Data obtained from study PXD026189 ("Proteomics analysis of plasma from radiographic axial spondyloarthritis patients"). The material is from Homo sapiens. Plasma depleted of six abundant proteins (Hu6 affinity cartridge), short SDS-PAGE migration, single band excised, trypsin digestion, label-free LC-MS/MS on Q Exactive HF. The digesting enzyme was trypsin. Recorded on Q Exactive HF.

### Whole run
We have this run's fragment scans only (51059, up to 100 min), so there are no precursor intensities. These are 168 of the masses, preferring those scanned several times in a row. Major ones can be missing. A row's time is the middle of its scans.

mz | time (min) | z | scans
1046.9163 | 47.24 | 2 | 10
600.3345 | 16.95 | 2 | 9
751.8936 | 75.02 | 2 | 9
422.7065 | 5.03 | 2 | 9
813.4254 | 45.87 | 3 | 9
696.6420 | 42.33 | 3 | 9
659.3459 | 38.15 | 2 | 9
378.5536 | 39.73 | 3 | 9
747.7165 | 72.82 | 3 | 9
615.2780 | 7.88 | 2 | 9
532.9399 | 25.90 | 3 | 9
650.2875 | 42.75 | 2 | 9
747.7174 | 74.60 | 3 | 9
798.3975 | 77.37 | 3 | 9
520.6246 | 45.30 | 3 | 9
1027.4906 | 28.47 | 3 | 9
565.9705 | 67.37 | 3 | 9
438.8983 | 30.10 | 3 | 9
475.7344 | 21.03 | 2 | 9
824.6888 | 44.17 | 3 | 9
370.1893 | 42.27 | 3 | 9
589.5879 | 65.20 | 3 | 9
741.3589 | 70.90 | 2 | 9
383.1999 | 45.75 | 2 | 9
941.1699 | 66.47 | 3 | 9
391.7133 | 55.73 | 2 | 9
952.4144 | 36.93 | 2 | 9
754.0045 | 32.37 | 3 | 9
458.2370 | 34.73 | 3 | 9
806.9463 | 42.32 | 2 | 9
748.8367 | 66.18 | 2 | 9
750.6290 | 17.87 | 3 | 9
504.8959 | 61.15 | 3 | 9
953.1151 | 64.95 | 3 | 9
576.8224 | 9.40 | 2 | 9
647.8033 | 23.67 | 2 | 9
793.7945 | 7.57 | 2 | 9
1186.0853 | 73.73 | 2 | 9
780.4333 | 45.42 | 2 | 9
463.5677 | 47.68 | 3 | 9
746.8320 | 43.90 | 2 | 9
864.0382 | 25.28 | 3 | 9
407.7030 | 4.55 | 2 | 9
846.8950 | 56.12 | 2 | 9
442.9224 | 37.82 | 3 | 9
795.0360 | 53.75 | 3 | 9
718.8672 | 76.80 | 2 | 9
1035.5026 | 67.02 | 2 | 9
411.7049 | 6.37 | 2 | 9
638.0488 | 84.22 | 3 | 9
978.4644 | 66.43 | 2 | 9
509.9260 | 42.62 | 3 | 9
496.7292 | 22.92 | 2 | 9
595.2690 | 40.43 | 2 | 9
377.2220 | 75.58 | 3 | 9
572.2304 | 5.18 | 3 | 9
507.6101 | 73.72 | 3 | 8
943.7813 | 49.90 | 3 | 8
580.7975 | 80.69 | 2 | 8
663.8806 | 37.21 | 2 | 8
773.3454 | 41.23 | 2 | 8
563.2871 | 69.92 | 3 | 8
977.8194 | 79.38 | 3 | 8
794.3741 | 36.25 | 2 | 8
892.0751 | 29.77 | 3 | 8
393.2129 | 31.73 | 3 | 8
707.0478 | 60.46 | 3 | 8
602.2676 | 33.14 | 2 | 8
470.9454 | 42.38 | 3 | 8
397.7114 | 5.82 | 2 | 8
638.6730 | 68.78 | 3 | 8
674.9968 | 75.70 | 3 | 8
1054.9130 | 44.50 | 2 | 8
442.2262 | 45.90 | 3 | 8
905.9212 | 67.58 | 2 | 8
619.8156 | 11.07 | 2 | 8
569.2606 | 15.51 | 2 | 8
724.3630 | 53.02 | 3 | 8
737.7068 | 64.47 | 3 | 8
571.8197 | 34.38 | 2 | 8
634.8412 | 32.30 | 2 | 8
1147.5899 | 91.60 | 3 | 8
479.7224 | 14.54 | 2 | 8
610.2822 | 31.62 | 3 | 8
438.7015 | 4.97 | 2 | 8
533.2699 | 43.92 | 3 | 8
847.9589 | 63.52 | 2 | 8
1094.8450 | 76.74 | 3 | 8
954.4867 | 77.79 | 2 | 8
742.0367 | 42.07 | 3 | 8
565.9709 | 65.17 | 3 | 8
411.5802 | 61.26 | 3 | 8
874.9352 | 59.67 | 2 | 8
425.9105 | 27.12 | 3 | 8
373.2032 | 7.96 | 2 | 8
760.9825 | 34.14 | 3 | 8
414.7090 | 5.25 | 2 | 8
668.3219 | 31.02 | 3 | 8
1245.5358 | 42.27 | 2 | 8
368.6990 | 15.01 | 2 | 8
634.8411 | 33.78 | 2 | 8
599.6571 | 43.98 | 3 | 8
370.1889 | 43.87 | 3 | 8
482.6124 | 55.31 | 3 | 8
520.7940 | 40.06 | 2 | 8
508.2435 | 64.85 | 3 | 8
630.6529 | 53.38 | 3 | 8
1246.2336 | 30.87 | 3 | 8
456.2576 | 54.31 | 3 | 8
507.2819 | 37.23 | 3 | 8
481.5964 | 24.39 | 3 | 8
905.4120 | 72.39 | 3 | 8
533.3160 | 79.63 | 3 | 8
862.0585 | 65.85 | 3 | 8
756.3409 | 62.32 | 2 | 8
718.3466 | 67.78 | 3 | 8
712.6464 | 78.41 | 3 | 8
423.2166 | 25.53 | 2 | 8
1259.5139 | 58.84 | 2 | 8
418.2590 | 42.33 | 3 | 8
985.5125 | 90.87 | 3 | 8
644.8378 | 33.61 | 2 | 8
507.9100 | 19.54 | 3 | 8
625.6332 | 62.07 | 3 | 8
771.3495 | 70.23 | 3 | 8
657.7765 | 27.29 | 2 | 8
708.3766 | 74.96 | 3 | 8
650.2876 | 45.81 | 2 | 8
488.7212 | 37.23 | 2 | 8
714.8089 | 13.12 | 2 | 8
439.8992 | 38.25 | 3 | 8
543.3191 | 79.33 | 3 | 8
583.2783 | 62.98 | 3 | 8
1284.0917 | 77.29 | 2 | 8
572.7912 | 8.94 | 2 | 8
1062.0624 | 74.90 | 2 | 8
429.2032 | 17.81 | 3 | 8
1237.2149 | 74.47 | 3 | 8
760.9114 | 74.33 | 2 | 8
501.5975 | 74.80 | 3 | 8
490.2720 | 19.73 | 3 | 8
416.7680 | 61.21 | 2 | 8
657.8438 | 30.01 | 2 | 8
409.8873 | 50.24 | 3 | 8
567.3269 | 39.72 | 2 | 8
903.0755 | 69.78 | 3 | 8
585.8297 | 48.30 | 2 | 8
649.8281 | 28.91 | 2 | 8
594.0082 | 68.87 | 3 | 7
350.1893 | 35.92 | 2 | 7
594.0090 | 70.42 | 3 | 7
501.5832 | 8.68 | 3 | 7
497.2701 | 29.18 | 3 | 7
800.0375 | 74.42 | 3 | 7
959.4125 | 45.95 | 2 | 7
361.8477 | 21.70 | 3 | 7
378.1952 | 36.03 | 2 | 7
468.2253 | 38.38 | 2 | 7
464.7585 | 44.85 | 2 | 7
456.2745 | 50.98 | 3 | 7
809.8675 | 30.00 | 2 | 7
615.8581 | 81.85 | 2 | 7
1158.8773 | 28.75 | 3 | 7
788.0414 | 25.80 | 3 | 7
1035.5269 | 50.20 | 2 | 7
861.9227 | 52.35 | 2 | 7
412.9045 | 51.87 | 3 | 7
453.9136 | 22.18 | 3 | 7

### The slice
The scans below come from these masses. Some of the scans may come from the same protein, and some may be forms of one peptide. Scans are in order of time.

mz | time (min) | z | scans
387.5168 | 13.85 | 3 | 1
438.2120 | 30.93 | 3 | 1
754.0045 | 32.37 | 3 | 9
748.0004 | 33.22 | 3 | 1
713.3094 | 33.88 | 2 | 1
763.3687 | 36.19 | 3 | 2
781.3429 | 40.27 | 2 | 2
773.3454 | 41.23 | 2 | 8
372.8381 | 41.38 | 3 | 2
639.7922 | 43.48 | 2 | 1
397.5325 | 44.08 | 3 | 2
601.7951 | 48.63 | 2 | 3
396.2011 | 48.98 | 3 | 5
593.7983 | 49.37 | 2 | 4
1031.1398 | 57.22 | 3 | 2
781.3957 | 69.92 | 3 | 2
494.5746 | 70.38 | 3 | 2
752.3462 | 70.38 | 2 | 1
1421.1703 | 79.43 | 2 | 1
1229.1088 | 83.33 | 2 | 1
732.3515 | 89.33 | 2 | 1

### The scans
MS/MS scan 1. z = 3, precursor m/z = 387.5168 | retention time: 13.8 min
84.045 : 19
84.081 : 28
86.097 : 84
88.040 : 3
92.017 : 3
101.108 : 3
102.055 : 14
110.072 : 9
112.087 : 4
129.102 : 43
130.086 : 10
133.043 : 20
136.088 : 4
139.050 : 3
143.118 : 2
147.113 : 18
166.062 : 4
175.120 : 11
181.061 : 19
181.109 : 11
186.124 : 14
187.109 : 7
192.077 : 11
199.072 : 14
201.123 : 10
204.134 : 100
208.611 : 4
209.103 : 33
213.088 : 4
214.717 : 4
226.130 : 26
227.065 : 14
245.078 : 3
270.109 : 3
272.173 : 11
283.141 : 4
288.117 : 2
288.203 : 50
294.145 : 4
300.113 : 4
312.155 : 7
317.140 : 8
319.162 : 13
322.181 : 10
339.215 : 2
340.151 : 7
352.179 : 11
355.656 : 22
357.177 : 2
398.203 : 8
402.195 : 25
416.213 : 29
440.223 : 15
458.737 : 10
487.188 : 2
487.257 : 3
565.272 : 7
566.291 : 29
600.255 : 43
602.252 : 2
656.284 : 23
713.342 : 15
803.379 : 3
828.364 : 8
Peak annotations: [(84.045, "Imm-E-H2O"), (84.081, "Imm-K-NH3"), (86.097, "Imm-L/I"), (88.040, "Imm-D"), (101.108, "Imm-K"), (102.055, "a(1)"), (112.087, "Imm-R-NH3"), (129.102, "y(1)-H2O"), (130.086, "y(1)-NH3"), (133.043, "Imm-C(cam)"), (147.113, "y(1)"), (186.124, "y(2)-H2O"), (187.109, "y(2)-NH3"), (204.134, "y(2)"), (208.611, "y(4)(2+)"), (213.088, "int(PD)"), (227.065, "b(2)-H2O"), (245.078, "b(2)"), (270.109, "int(PDG)"), (317.140, "int(C(+57.02)R)"), (319.162, "y(3)"), (322.181, "y(6)(2+)"), (340.151, "b(3)-H2O"), (398.203, "y(4)-H2O"), (402.195, "y(7)(2+)"), (416.213, "y(4)"), (440.223, "int(RAPD)"), (458.737, "y(8)(2+)"), (487.257, "y(5)"), (656.284, "b(5)-H2O"), (803.379, "y(7)")]
Best candidate: EDLC(+57.02)RAPDGK (confidence 99%)
Protein: Complement C1q subcomponent subunit A (C1QA, P02745)

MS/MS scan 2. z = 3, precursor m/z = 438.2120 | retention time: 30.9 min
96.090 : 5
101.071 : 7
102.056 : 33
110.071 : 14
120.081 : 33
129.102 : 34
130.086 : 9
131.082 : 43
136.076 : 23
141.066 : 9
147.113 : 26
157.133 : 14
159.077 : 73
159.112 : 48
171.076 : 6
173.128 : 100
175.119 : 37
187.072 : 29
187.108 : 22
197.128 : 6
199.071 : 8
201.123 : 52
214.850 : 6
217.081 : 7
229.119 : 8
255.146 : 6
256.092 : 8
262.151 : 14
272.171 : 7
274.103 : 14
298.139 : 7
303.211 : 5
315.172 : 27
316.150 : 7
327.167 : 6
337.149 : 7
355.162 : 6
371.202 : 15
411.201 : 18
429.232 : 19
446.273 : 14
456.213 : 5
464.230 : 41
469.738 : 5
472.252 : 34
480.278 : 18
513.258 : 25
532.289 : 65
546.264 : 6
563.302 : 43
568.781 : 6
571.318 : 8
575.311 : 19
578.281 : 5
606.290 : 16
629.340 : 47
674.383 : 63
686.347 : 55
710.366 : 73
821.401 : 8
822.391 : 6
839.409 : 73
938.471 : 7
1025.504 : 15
Peak annotations: no assignments
Best candidate: no confident match

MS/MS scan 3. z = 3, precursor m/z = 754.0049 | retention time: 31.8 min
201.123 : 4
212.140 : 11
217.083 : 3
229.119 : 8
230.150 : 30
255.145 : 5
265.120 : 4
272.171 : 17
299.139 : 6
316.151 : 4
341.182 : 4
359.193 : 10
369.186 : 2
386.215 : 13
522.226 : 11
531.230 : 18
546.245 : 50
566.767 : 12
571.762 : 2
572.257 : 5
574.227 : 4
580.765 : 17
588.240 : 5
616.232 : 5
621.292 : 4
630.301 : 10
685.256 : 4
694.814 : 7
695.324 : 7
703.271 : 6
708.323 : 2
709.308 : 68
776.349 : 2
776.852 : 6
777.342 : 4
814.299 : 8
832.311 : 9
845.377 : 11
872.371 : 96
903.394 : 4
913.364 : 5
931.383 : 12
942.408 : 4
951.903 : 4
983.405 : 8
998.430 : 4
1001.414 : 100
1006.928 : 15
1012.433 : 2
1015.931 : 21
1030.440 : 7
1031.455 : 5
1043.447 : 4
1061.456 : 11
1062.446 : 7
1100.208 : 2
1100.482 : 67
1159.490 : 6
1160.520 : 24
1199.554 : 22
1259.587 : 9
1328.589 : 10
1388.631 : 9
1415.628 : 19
Peak annotations: [(201.123, "int(EV-CO)"), (212.140, "b(2)-H2O"), (217.083, "int(SE)"), (229.119, "int(EV)"), (230.150, "b(2)"), (255.145, "y(2)-NH3"), (272.171, "y(2)"), (316.151, "int(SEV)"), (341.182, "b(3)-H2O"), (359.193, "b(3)"), (369.186, "y(3)-NH3"), (386.215, "y(3)"), (522.226, "b(9)-H2O(2+)"), (531.230, "b(9)(2+)"), (546.245, "y(4)"), (571.762, "b(10)-H2O(2+)"), (580.765, "b(10)(2+)"), (621.292, "b(11)-H2O(2+)"), (630.301, "b(11)(2+)"), (694.814, "b(12)(2+)"), (708.323, "b(6)"), (709.308, "y(5)"), (776.349, "b(13)(2+)"), (776.852, "y(12)(2+)"), (845.377, "b(7)"), (872.371, "y(6)"), (942.408, "y(15)-H2O(2+)"), (983.405, "y(7)-H2O"), (1001.414, "y(7)"), (1006.928, "y(16)-H2O(2+)"), (1015.931, "y(16)(2+)"), (1043.447, "b(17)(2+)"), (1061.456, "b(9)"), (1100.482, "y(8)"), (1160.520, "b(10)"), (1199.554, "y(9)"), (1259.587, "b(11)"), (1328.589, "y(10)"), (1388.631, "b(12)"), (1415.628, "y(11)")]
Best candidate: TKEEYGHSEVVEYYC(+57.02)NPR (confidence 99%)
Protein: Complement factor H (CFH, P08603)

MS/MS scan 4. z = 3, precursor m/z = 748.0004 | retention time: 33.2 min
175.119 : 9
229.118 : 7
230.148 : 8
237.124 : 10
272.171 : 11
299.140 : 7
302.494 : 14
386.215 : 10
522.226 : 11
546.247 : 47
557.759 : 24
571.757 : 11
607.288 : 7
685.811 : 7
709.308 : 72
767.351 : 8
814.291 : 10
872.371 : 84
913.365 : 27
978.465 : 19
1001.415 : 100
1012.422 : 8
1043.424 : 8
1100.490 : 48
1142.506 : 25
Peak annotations: [(175.119, "y(1)"), (229.118, "int(EV)"), (230.148, "b(2)"), (272.171, "y(2)"), (386.215, "y(3)"), (522.226, "b(9)(2+)"), (546.247, "y(4)"), (571.757, "b(10)(2+)"), (685.811, "b(12)(2+)"), (709.308, "y(5)"), (767.351, "b(13)(2+)"), (872.371, "y(6)"), (1001.415, "y(7)"), (1043.424, "b(9)"), (1100.490, "y(8)"), (1142.506, "b(10)")]
Best candidate: TKEEYGHS(-18.01)EVVEYYC(+57.02)NPR (confidence 25%); alternatively TKE(-18.01)EYGHSEVVEYYC(+57.02)NPR (confidence 20%); alternatively TKEE(-18.01)YGHSEVVEYYC(+57.02)NPR (confidence 20%); alternatively TKEEYGHSE(-18.01)VVEYYC(+57.02)NPR (confidence 20%); alternatively something else (confidence 15%)
Protein: Complement factor H (CFH, P08603), if the peptide is right

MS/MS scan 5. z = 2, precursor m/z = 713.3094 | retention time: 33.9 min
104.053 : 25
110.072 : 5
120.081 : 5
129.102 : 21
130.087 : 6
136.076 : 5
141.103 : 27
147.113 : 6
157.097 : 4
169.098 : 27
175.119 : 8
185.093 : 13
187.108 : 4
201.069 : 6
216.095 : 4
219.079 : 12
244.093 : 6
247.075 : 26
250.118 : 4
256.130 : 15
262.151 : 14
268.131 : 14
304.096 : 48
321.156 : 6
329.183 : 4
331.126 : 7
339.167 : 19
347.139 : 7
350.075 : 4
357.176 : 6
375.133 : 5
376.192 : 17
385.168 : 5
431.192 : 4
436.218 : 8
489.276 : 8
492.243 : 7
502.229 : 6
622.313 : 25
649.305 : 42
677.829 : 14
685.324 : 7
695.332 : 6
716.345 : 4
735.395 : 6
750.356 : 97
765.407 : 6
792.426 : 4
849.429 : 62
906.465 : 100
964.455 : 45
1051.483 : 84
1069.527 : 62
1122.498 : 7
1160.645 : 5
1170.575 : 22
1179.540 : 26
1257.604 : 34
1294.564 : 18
Peak annotations: [(104.053, "Imm-M"), (175.119, "y(1)"), (219.079, "a(2)"), (244.093, "int(DGA)"), (247.075, "b(2)"), (262.151, "y(2)"), (304.096, "b(3)"), (331.126, "int(DGAS)"), (347.139, "a(4)"), (375.133, "b(4)"), (376.192, "y(3)"), (489.276, "y(4)"), (649.305, "y(5)"), (750.356, "y(6)"), (849.429, "y(7)"), (964.455, "y(8)"), (1051.483, "y(9)"), (1179.540, "y(11)"), (1294.564, "y(12)")]
Best candidate: MDGASN(+0.98)VTC(+57.02)INSR (confidence 99%)
Protein: Complement factor H (CFH, P08603)

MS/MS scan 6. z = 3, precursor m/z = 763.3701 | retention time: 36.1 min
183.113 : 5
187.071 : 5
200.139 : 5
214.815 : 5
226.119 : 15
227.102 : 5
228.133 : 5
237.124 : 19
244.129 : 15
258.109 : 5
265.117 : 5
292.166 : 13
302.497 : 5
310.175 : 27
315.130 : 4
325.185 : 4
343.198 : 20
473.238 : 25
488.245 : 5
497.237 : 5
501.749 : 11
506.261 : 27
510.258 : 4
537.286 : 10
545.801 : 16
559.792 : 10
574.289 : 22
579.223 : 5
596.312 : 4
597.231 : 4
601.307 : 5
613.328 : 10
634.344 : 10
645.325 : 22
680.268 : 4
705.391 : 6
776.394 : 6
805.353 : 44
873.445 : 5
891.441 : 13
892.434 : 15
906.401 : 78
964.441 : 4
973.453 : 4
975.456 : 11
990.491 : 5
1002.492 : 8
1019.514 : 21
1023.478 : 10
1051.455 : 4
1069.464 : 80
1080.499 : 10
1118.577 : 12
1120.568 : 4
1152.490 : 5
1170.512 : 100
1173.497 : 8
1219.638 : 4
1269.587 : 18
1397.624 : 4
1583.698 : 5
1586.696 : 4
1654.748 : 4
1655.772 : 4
Peak annotations: [(187.071, "int(GE)"), (200.139, "int(KA)"), (226.119, "b(2)-H2O"), (227.102, "b(2)-NH3"), (228.133, "int(QV)"), (237.124, "y(3)(2+)"), (244.129, "b(2)"), (258.109, "int(EQ)"), (265.117, "int(TY)"), (292.166, "y(2)-H2O"), (310.175, "y(2)"), (315.130, "int(GEQ)"), (325.185, "b(3)-H2O"), (343.198, "b(3)"), (473.238, "y(3)"), (488.245, "b(4)-H2O"), (501.749, "b(9)-NH3(2+)"), (506.261, "b(4)"), (510.258, "b(9)(2+)"), (559.792, "b(10)(2+)"), (574.289, "y(4)"), (601.307, "b(11)-H2O(2+)"), (634.344, "b(5)"), (645.325, "y(5)"), (705.391, "b(6)"), (805.353, "y(6)"), (873.445, "b(8)-H2O"), (891.441, "b(8)"), (906.401, "y(7)"), (964.441, "y(16)-H2O(2+)"), (973.453, "y(16)(2+)"), (1002.492, "b(9)-NH3"), (1019.514, "b(9)"), (1051.455, "y(8)-H2O"), (1069.464, "y(8)"), (1080.499, "y(18)(2+)"), (1118.577, "b(10)"), (1152.490, "y(9)-H2O"), (1170.512, "y(9)"), (1219.638, "b(11)"), (1269.587, "y(10)"), (1397.624, "y(11)"), (1583.698, "y(13)"), (1654.748, "y(14)")]
Best candidate: KDVYKAGEQVTYTC(+57.02)ATYYK (confidence 99%)
Protein: Complement factor H (CFH, P08603)

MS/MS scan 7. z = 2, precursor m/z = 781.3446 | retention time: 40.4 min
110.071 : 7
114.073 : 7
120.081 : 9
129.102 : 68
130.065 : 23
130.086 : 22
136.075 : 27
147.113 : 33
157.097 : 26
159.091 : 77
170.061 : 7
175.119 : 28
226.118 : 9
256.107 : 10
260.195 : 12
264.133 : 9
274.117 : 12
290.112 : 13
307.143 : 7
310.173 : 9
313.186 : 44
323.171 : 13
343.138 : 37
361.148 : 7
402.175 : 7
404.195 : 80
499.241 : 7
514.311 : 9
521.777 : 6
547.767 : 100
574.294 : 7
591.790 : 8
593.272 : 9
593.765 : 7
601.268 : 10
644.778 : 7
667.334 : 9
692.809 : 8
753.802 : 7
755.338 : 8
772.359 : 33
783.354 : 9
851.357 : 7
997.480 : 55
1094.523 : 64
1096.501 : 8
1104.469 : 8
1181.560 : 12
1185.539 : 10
Peak annotations: [(129.102, "y(1)-H2O"), (130.086, "y(1)-NH3"), (147.113, "y(1)"), (159.091, "Imm-W"), (256.107, "b(2)-H2O"), (274.117, "b(2)"), (290.112, "y(2)-NH3"), (307.143, "y(2)"), (343.138, "b(3)-H2O"), (361.148, "b(3)"), (404.195, "y(3)"), (574.294, "y(5)"), (601.268, "y(10)(2+)"), (644.778, "y(11)(2+)"), (1104.469, "y(9)")]
Best candidate: WSSPP(+15.99)QC(+57.02)EGLPC(+57.02)K (confidence 65%); alternatively WSSP(+15.99)PQC(+57.02)EGLPC(+57.02)K (confidence 5%); alternatively something else (confidence 30%)
Protein: Complement factor H (CFH, P08603), if the peptide is right

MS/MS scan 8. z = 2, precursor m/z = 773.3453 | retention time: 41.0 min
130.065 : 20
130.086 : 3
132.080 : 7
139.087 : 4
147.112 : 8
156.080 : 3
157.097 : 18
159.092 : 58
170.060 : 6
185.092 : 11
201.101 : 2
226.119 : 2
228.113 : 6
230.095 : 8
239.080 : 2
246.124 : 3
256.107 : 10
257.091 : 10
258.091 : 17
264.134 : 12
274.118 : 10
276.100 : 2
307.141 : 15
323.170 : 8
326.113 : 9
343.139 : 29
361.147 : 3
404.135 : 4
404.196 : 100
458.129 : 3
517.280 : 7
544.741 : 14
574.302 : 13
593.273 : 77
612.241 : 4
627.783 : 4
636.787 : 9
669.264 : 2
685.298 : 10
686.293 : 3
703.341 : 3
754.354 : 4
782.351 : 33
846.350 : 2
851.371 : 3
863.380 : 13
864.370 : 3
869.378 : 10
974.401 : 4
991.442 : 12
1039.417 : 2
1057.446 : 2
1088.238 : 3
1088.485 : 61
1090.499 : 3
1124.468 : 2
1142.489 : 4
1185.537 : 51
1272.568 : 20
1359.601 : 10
Peak annotations: [(130.086, "y(1)-NH3"), (147.112, "y(1)"), (157.097, "int(SP-CO)"), (159.092, "Imm-W"), (185.092, "int(SP)"), (226.119, "int(PQ)"), (230.095, "int(PC(+57.02)-CO)"), (246.124, "a(2)"), (256.107, "b(2)-H2O"), (258.091, "int(PC(+57.02))"), (274.118, "b(2)"), (307.141, "y(2)"), (323.170, "int(PPQ)"), (343.139, "b(3)-H2O"), (361.147, "b(3)"), (404.196, "y(3)"), (517.280, "y(4)"), (544.741, "y(9)(2+)"), (574.302, "y(5)"), (593.273, "y(10)(2+)"), (612.241, "int(PPQC(+57.02)E)"), (627.783, "y(11)-H2O(2+)"), (636.787, "y(11)(2+)"), (669.264, "int(PPQC(+57.02)EG)"), (685.298, "int(PQC(+57.02)EGL)"), (703.341, "y(6)"), (846.350, "y(7)-NH3"), (863.380, "y(7)"), (974.401, "y(8)-NH3"), (1088.485, "y(9)"), (1142.489, "b(10)"), (1185.537, "y(10)"), (1272.568, "y(11)"), (1359.601, "y(12)")]
Best candidate: WSSPPQC(+57.02)EGLPC(+57.02)K (confidence 99%)
Protein: Complement factor H (CFH, P08603)

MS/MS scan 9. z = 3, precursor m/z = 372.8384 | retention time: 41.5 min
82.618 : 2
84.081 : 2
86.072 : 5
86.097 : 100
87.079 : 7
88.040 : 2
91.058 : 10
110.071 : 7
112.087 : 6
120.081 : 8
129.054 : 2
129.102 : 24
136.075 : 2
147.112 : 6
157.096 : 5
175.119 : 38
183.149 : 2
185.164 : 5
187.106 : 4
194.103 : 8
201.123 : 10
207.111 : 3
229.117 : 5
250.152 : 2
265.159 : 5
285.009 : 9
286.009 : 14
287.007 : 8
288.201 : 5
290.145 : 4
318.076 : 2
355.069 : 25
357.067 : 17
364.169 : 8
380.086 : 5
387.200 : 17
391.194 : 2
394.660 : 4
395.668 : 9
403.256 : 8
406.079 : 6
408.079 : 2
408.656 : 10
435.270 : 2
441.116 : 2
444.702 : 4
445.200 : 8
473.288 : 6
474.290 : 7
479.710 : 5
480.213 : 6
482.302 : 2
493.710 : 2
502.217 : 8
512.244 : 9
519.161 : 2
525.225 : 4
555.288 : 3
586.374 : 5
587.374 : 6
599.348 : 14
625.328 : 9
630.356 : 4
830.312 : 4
Peak annotations: no assignments
Best candidate: not identified

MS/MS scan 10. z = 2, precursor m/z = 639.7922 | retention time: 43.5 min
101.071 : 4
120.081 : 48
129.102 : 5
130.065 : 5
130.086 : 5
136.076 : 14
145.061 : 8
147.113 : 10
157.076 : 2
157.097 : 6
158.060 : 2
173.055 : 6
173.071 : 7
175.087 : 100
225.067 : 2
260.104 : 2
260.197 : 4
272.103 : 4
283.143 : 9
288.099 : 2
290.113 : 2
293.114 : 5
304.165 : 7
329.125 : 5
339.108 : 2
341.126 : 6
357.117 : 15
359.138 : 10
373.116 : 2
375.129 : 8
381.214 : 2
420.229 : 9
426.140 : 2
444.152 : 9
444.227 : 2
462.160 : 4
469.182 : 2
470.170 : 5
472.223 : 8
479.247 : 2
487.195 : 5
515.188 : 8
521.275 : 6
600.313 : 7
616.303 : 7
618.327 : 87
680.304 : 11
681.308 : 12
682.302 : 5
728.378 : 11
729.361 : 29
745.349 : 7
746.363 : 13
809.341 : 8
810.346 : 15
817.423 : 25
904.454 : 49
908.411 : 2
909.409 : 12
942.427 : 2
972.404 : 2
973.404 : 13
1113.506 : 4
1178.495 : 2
Peak annotations: [(101.071, "Imm-Q"), (129.102, "y(1)-H2O"), (130.086, "y(1)-NH3"), (145.061, "a(2)"), (147.113, "y(1)"), (173.055, "b(2)"), (260.104, "int(GW(+15.99))"), (260.197, "y(2)"), (272.103, "int(W(+15.99)S-H2O)"), (290.113, "int(W(+15.99)S)"), (341.126, "int(PTC(+57.02)-H2O)"), (357.117, "b(3)-H2O"), (359.138, "int(PTC(+57.02))"), (375.129, "b(3)"), (420.229, "y(3)"), (444.152, "b(4)-H2O"), (462.160, "b(4)"), (472.223, "int(PTC(+57.02)I)"), (487.195, "int(QPTC(+57.02))"), (515.188, "b(5)-H2O"), (521.275, "y(4)"), (600.313, "y(5)-H2O"), (618.327, "y(5)"), (728.378, "y(6)-H2O"), (729.361, "y(6)-NH3"), (817.423, "y(7)"), (904.454, "y(8)")]
Best candidate: DGW(+15.99)SAQPTC(+57.02)IK (confidence 90%)
Protein: Complement factor H (CFH, P08603)

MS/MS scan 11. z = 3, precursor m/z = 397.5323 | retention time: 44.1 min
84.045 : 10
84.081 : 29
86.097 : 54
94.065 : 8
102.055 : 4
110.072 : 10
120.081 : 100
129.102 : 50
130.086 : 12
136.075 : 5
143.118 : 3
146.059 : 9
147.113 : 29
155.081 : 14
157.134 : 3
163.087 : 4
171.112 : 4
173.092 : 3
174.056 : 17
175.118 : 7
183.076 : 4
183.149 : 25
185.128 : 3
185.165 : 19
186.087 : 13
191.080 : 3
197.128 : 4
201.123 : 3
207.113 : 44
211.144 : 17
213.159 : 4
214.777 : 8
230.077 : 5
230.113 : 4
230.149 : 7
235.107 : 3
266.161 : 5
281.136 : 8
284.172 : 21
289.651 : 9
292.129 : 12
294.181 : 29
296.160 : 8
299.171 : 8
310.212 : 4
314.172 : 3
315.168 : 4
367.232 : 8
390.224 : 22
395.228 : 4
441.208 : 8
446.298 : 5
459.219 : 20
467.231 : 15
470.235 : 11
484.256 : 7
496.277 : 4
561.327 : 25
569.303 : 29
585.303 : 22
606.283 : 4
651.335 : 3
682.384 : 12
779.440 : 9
Peak annotations: [(84.081, "Imm-K-NH3"), (120.081, "Imm-F"), (129.102, "y(1)-H2O"), (130.086, "y(1)-NH3"), (147.113, "y(1)"), (230.113, "b(4)(2+)"), (230.149, "b(2)"), (294.181, "y(2)"), (441.208, "b(4)-H2O"), (459.219, "b(4)"), (467.231, "y(3)-NH3"), (484.256, "y(3)"), (585.303, "y(4)"), (606.283, "b(5)")]
Best candidate: TKNDFTW(+3.99)FK (confidence 90%)
Protein: Complement factor H (CFH, P08603)

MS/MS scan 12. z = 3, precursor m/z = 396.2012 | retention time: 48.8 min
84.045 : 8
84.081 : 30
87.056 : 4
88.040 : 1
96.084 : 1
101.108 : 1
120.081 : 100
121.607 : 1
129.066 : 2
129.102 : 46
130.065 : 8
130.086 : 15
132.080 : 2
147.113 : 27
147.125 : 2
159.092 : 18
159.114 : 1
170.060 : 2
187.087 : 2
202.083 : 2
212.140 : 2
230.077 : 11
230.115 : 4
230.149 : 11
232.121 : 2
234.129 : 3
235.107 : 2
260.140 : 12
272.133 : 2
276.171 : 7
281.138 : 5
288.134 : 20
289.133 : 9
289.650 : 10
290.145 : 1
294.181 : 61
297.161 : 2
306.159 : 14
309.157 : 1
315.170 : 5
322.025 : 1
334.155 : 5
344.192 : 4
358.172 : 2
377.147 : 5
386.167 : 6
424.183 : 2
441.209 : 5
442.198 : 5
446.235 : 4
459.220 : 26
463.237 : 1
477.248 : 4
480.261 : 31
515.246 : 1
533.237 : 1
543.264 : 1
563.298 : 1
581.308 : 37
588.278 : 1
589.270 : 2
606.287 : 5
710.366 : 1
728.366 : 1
Compared with scan 11, this peptide measures about 3.99 Da lighter. Recurring here: that scan's b(2), b(4), b(4)(2+), b(5), y(1) and y(2). Moved by the same mass: that scan's y(3) to 480.261, y(4) to 581.308.
Peak annotations: [(84.081, "Imm-K-NH3"), (87.056, "Imm-N"), (88.040, "Imm-D"), (101.108, "Imm-K"), (120.081, "Imm-F"), (129.102, "y(1)-H2O"), (130.086, "y(1)-NH3"), (147.113, "y(1)"), (159.092, "Imm-W"), (202.083, "int(ND-CO)"), (212.140, "b(2)-H2O"), (230.077, "int(ND)"), (230.115, "b(4)(2+)"), (230.149, "b(2)"), (232.121, "y(3)-NH3(2+)"), (260.140, "int(TW-CO)"), (276.171, "y(2)-H2O"), (288.134, "int(TW)"), (294.181, "y(2)"), (306.159, "int(WF-CO)"), (334.155, "int(WF)"), (344.192, "b(3)"), (358.172, "int(KND)"), (377.147, "int(NDF)"), (441.209, "b(4)-H2O"), (442.198, "b(4)-NH3"), (459.220, "b(4)"), (463.237, "y(3)-NH3"), (480.261, "y(3)"), (563.298, "y(4)-H2O"), (581.308, "y(4)"), (588.278, "b(5)-H2O"), (606.287, "b(5)"), (710.366, "y(5)-H2O")]
Best candidate: TKNDFTWFK (confidence 99%)
Protein: Complement factor H (CFH, P08603)

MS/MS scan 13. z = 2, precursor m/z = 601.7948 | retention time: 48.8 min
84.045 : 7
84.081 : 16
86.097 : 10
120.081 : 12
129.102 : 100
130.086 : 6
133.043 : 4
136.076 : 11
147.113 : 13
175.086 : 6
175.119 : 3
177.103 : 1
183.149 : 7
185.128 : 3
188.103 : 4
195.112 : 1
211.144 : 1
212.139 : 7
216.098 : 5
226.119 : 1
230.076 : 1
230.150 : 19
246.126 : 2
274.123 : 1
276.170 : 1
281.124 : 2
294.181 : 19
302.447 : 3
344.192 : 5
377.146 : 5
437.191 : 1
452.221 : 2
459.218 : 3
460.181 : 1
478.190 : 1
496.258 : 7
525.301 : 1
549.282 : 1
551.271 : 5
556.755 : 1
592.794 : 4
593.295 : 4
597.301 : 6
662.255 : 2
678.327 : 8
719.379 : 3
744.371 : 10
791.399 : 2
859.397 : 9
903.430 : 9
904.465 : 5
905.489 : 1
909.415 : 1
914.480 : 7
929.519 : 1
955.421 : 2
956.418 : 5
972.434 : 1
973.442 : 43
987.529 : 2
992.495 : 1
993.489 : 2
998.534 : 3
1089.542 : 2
Relative to scan 12, the neutral mass is about 15.99 Da heavier. Shared peaks include that scan's b(2), b(3), b(4), y(1) and y(2). Moved by the same mass: scan 12's y(3) to 496.258, y(4) to 597.301.
Peak annotations: [(84.081, "Imm-K-NH3"), (120.081, "Imm-F"), (129.102, "y(1)-H2O"), (130.086, "y(1)-NH3"), (147.113, "y(1)"), (212.139, "b(2)-H2O"), (230.076, "int(ND)"), (230.150, "b(2)"), (276.170, "y(2)-H2O"), (294.181, "y(2)"), (344.192, "b(3)"), (377.146, "int(NDF)"), (459.218, "b(4)"), (478.190, "int(NDFT)"), (496.258, "y(3)"), (551.271, "y(8)(2+)"), (592.794, "parent-H2O(2+)"), (593.295, "parent-H2O(2+) isotope"), (597.301, "y(4)"), (744.371, "y(5)"), (859.397, "y(6)"), (909.415, "b(7)"), (956.418, "y(7)-NH3"), (973.442, "y(7)")]
Best candidate: TKNDFTW(+15.99)FK (confidence 90%)
Protein: Complement factor H (CFH, P08603)

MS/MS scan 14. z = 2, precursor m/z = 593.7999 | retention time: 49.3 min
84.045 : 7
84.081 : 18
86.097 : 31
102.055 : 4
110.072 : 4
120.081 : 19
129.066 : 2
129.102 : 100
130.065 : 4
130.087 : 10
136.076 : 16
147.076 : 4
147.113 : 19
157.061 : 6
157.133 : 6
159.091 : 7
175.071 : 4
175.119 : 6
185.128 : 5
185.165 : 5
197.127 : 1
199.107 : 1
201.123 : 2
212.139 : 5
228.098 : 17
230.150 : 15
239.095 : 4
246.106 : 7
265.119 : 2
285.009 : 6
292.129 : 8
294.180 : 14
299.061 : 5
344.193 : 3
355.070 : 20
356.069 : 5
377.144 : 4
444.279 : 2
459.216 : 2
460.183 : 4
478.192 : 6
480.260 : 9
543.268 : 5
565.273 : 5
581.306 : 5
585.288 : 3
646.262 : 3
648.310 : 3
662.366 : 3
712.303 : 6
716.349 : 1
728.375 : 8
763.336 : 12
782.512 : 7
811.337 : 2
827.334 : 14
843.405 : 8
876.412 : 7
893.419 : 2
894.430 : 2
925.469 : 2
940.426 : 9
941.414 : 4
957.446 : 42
Same neutral mass as scan 12, in a different charge state. The peaks in common include that scan's b(2), b(3), b(4), y(1), y(2), y(3) and y(4).
Peak annotations: [(84.081, "Imm-K-NH3"), (120.081, "Imm-F"), (129.102, "y(1)-H2O"), (130.087, "y(1)-NH3"), (147.113, "y(1)"), (159.091, "Imm-W"), (212.139, "b(2)-H2O"), (230.150, "b(2)"), (294.180, "y(2)"), (344.193, "b(3)"), (377.144, "int(NDF)"), (459.216, "b(4)"), (478.192, "int(NDFT)"), (480.260, "y(3)"), (543.268, "y(8)(2+)"), (581.306, "y(4)"), (585.288, "parent-NH3(2+)"), (728.375, "y(5)"), (843.405, "y(6)"), (893.419, "b(7)"), (894.430, "b(7) isotope"), (940.426, "y(7)-NH3"), (957.446, "y(7)")]
Best candidate: TKNDFTWFK (confidence 99%)
Protein: Complement factor H (CFH, P08603)
Probably co-isolated: SSALDM(+15.99)ENFR (2+, m/z 593.26): b(2) 175.071, y(1) 175.119, b(3) 246.106, y(4) 565.273, y(5) 712.303, y(6) 827.334

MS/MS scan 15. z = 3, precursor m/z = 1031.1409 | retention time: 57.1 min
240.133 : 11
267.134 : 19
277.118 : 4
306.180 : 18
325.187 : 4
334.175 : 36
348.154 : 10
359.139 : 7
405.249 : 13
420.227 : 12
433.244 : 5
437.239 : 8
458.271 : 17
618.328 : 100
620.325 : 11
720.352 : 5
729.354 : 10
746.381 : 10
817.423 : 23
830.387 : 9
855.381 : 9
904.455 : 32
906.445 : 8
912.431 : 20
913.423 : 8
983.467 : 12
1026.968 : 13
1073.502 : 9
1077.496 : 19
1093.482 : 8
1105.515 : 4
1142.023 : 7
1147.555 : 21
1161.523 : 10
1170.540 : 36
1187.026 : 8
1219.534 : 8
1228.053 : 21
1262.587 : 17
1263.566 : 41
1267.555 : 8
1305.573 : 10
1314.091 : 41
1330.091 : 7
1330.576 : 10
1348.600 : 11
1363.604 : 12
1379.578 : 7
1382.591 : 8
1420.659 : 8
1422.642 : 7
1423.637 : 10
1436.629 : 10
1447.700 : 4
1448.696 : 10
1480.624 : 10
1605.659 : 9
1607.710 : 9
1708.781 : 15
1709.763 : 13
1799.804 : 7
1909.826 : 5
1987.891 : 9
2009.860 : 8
Peak annotations: no assignments
Best candidate: unknown

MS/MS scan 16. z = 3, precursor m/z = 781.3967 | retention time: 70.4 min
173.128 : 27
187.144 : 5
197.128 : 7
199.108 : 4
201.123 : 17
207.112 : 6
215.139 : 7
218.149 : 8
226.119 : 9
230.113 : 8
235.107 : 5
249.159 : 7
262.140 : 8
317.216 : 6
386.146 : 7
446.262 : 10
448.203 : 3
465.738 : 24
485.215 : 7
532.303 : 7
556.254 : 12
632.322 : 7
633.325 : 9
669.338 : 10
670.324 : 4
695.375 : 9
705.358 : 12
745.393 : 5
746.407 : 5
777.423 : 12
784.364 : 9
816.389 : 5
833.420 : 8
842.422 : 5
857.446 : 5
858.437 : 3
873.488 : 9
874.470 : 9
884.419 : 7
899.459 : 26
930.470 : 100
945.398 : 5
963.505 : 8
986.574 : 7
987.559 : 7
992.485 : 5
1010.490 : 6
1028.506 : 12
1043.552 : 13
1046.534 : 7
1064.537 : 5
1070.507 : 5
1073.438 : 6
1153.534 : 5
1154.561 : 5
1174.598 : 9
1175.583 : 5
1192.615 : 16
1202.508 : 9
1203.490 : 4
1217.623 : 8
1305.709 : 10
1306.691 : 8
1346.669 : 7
Peak annotations: [(173.128, "a(2)"), (201.123, "b(2)"), (262.140, "y(2)"), (386.146, "int(PQC(+57.02))"), (446.262, "y(4)"), (465.738, "y(8)(2+)"), (485.215, "int(PQC(+57.02)V)"), (556.254, "int(PQC(+57.02)VA)"), (669.338, "int(PQC(+57.02)VAI)"), (705.358, "y(6)"), (816.389, "y(7)-NH3"), (833.420, "y(7)"), (930.470, "y(8)"), (1043.552, "y(9)"), (1070.507, "b(9)"), (1153.534, "b(10)-H2O")]
Best candidate: SITC(+57.02)IHGVW(+15.99)TQLPQC(+57.02)VAIDK (confidence 20%); alternatively SITC(+57.02)IH(+15.99)GVWTQLPQC(+57.02)VAIDK (confidence 15%); alternatively something else (confidence 65%)
Protein: Complement factor H (CFH, P08603), if the peptide is right

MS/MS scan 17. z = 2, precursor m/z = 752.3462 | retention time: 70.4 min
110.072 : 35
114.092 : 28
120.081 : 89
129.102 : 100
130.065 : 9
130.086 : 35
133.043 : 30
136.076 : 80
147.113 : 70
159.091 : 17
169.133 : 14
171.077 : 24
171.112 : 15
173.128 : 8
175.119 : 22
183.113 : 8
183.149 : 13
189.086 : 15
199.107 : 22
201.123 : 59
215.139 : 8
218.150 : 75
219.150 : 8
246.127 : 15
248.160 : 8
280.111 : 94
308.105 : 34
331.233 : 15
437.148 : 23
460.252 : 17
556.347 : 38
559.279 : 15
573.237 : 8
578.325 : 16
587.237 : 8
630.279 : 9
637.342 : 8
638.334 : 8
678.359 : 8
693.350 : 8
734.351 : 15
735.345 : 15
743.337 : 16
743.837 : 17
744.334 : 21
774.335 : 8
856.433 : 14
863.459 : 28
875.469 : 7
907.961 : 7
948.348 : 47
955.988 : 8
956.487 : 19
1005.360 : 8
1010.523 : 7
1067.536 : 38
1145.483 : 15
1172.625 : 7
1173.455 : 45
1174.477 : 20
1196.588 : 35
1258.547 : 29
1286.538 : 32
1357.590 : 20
Peak annotations: [(120.081, "Imm-F"), (129.102, "y(1)-H2O"), (130.086, "y(1)-NH3"), (133.043, "a(1)"), (147.113, "y(1)"), (171.112, "int(GI)"), (201.123, "y(2)-NH3"), (218.150, "y(2)"), (219.150, "y(2) isotope"), (280.111, "a(2)"), (308.105, "b(2)"), (331.233, "y(3)"), (437.148, "b(3)"), (556.347, "y(6)"), (693.350, "y(7)"), (743.337, "parent-H2O(2+)"), (743.837, "parent-NH3(2+)"), (744.334, "parent-NH3(2+) isotope"), (863.459, "y(9)"), (948.348, "b(8)"), (1005.360, "b(9)"), (1010.523, "y(10)"), (1067.536, "y(11)"), (1173.455, "b(11)"), (1196.588, "y(12)"), (1258.547, "a(12)"), (1286.538, "b(12)"), (1357.590, "b(13)")]
Best candidate: C(+57.02)FEGFGIDGPAIAK + a sodium ion in place of a proton (+21.982 Da) (site open) (confidence 90%)
Protein: Complement factor H (CFH, P08603)

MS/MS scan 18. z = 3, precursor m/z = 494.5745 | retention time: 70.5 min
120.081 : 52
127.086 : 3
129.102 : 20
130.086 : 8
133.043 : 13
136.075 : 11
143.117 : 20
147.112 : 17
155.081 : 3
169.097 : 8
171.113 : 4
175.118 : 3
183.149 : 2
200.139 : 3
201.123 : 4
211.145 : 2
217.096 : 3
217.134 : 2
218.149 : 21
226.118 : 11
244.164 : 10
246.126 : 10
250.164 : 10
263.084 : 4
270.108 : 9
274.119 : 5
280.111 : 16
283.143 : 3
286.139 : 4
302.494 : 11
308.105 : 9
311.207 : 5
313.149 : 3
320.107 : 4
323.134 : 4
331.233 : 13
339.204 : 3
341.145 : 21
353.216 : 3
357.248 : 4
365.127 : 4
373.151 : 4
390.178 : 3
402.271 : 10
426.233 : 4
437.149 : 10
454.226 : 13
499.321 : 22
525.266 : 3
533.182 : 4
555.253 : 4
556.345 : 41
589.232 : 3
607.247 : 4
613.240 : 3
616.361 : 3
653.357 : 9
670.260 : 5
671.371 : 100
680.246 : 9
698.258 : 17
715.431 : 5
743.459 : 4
Relative to scan 17, this peptide measures about 21.98 Da lighter. Recurring here: scan 17's b(2), b(3), y(1), y(2), y(3) and y(6). Moved by the same mass: scan 17's y(7) to 671.371.
Peak annotations: [(120.081, "Imm-F"), (127.086, "int(GP-CO)"), (129.102, "y(1)-H2O"), (130.086, "y(1)-NH3"), (133.043, "a(1)"), (143.117, "int(GI-CO)"), (147.112, "y(1)"), (155.081, "int(GP)"), (169.097, "int(PA)"), (171.113, "int(GI)"), (200.139, "y(2)-H2O"), (201.123, "y(2)-NH3"), (218.149, "y(2)"), (226.118, "int(GPA)"), (250.164, "y(5)(2+)"), (270.108, "int(DGP)"), (280.111, "a(2)"), (286.139, "int(GID)"), (308.105, "b(2)"), (331.233, "y(3)"), (339.204, "int(GPAI)"), (341.145, "int(DGPA)"), (353.216, "int(PAIA)"), (402.271, "y(4)"), (437.149, "b(3)"), (499.321, "y(5)"), (556.345, "y(6)"), (653.357, "y(7)-H2O"), (670.260, "a(6)"), (671.371, "y(7)"), (680.246, "b(6)-H2O"), (698.258, "b(6)")]
Best candidate: C(+57.02)FEGFGIDGPAIAK (confidence 99%)
Protein: Complement factor H (CFH, P08603)

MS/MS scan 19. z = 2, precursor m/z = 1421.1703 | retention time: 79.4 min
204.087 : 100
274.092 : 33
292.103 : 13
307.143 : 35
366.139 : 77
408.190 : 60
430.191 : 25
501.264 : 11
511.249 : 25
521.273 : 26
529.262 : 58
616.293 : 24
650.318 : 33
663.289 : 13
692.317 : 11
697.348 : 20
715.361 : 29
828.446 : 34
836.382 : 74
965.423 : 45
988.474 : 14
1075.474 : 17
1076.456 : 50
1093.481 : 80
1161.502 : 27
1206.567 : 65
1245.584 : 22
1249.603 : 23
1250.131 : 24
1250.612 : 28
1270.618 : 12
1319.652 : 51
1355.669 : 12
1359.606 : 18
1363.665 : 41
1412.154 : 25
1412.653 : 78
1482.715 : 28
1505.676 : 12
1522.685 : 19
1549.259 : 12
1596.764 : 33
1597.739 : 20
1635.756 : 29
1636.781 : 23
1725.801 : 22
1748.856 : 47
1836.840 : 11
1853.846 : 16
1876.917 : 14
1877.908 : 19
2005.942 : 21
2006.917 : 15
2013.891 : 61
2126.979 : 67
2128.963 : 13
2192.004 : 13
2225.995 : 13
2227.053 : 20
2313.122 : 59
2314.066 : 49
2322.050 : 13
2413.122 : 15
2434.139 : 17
Peak annotations: [(307.143, "y(2)"), (408.190, "y(3)"), (430.191, "b(4)"), (501.264, "a(5)"), (511.249, "b(5)-H2O"), (521.273, "y(4)"), (529.262, "b(5)"), (616.293, "b(6)"), (650.318, "y(5)"), (697.348, "b(7)-H2O"), (715.361, "b(7)"), (828.446, "b(8)"), (836.382, "y(7)"), (965.423, "y(8)"), (988.474, "b(9)"), (1075.474, "y(9)-H2O"), (1076.456, "y(9)-NH3"), (1093.481, "y(9)"), (1206.567, "y(10)"), (1245.584, "b(11)"), (1270.618, "y(21)(2+)"), (1319.652, "y(11)"), (1359.606, "b(12)"), (1363.665, "y(23)(2+)"), (1412.154, "parent-H2O(2+)"), (1412.653, "parent-NH3(2+)"), (1482.715, "y(12)"), (1522.685, "b(13)"), (1596.764, "y(13)"), (1635.756, "b(14)"), (1725.801, "y(14)"), (1748.856, "b(15)"), (1836.840, "y(15)-NH3"), (1853.846, "y(15)"), (1876.917, "b(16)"), (1877.908, "b(16) isotope"), (2005.942, "b(17)"), (2013.891, "y(16)"), (2126.979, "y(17)"), (2192.004, "b(19)"), (2434.139, "b(21)")]
Best candidate: DGEKVSVLC(+57.02)QENYLIQEGEEITC(+57.02)K (confidence 99%)
Protein: Complement factor H (CFH, P08603)

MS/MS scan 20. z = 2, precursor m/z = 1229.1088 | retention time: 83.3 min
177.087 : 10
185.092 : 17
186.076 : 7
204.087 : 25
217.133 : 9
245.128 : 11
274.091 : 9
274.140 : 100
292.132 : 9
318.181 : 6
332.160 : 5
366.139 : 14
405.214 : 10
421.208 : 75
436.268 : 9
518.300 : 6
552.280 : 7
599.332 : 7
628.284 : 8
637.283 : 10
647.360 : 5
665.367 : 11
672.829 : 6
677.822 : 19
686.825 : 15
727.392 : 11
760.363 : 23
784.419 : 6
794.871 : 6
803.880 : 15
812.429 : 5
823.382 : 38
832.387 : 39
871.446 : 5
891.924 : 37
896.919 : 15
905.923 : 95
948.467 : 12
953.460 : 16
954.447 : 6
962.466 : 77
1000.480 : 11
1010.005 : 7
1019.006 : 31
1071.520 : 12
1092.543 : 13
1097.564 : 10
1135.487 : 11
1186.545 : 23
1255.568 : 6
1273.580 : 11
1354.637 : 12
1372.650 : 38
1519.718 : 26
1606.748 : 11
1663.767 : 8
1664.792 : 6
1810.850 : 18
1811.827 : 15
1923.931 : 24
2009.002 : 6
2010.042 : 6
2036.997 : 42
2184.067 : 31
Peak annotations: [(177.087, "y(2)"), (185.092, "int(PS)"), (217.133, "int(FP-CO)"), (245.128, "int(FP)"), (274.140, "y(3)"), (292.132, "int(YQ)"), (318.181, "int(GFL)"), (332.160, "int(FPS)"), (405.214, "int(IYQ)"), (421.208, "y(4)"), (436.268, "b(4)"), (599.332, "b(5)"), (628.284, "b(12)-H2O(2+)"), (677.822, "b(13)-H2O(2+)"), (686.825, "b(13)(2+)"), (727.392, "b(6)"), (760.363, "b(14)(2+)"), (784.419, "b(7)"), (794.871, "b(15)-H2O(2+)"), (803.880, "b(15)(2+)"), (823.382, "b(16)-H2O(2+)"), (832.387, "b(16)(2+)"), (871.446, "b(8)"), (896.919, "b(17)-H2O(2+)"), (905.923, "b(17)(2+)"), (953.460, "b(18)-H2O(2+)"), (962.466, "b(18)(2+)"), (1000.480, "b(9)"), (1010.005, "b(19)-H2O(2+)"), (1019.006, "b(19)(2+)"), (1071.520, "b(10)"), (1092.543, "b(20)(2+)"), (1186.545, "b(11)"), (1255.568, "b(12)-H2O"), (1273.580, "b(12)"), (1354.637, "b(13)-H2O"), (1372.650, "b(13)"), (1519.718, "b(14)"), (1606.748, "b(15)"), (1663.767, "b(16)"), (1810.850, "b(17)"), (1923.931, "b(18)"), (2009.002, "a(19)"), (2036.997, "b(19)"), (2184.067, "b(20)")]
Best candidate: KGHIYQGSEADSVFSGFLIFPSA (confidence 99%)
Protein: Complement C1q subcomponent subunit A (C1QA, P02745)

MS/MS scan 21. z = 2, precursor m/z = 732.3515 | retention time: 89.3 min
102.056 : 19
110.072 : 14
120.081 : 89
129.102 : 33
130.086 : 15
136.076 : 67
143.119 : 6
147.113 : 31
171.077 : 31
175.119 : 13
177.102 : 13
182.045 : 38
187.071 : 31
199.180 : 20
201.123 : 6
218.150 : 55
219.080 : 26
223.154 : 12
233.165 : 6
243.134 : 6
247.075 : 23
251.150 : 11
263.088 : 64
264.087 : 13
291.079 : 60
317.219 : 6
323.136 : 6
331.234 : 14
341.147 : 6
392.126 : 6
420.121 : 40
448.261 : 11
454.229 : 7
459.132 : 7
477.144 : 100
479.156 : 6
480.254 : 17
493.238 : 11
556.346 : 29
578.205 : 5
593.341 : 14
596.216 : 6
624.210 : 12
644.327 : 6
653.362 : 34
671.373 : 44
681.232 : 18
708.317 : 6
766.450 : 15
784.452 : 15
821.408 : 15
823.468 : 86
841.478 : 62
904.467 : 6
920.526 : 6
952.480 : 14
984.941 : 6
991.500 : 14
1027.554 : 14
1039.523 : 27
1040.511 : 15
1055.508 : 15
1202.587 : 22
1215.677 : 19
Peak annotations: no assignments
Best candidate: no reliable match

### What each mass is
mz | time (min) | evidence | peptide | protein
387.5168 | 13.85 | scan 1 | EDLC(+57.02)RAPDGK | C1QA
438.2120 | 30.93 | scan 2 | not assigned | -
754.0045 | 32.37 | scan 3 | TKEEYGHSEVVEYYC(+57.02)NPR | CFH
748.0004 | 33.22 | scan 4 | TKEEYGHS(-18.01)EVVEYYC(+57.02)NPR (only a guess) | CFH, if the peptide is right
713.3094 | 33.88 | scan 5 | MDGASN(+0.98)VTC(+57.02)INSR | CFH
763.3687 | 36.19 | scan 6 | KDVYKAGEQVTYTC(+57.02)ATYYK | CFH
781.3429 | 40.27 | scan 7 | WSSPP(+15.99)QC(+57.02)EGLPC(+57.02)K (uncertain) | CFH, if the peptide is right
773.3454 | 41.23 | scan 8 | WSSPPQC(+57.02)EGLPC(+57.02)K | CFH
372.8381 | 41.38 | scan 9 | not assigned | -
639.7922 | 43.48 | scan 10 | DGW(+15.99)SAQPTC(+57.02)IK | CFH
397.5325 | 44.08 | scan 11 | TKNDFTW(+3.99)FK | CFH
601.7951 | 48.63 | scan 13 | TKNDFTW(+15.99)FK | CFH
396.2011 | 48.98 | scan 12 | TKNDFTWFK | CFH
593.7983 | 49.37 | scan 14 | TKNDFTWFK | CFH
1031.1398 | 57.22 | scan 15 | not assigned | -
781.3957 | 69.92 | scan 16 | SITC(+57.02)IHGVW(+15.99)TQLPQC(+57.02)VAIDK (only a guess) | CFH, if the peptide is right
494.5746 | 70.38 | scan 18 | C(+57.02)FEGFGIDGPAIAK | CFH
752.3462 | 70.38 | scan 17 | C(+57.02)FEGFGIDGPAIAK plus a sodium ion in place of a proton (+21.982 Da), site not determined | CFH
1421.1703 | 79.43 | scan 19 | DGEKVSVLC(+57.02)QENYLIQEGEEITC(+57.02)K | CFH
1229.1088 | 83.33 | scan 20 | KGHIYQGSEADSVFSGFLIFPSA | C1QA
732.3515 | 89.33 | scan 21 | not assigned | -

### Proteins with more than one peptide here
- Scans 1 and 20: 2 peptides of Complement C1q subcomponent subunit A (C1QA, P02745). These scans cover residues 23-32 and 223-245 of its 245 residues.
- Scans 3, 5, 6, 8, 10, 11, 12, 13, 14, 17, 18 and 19: 8 peptides of Complement factor H (CFH, P08603). These scans cover residues 497-507, 519-527, 645-662, 831-854, 920-932, 959-972 and 1005-1036 of its 1231 residues. Scans 4, 7 and 16 may belong here too.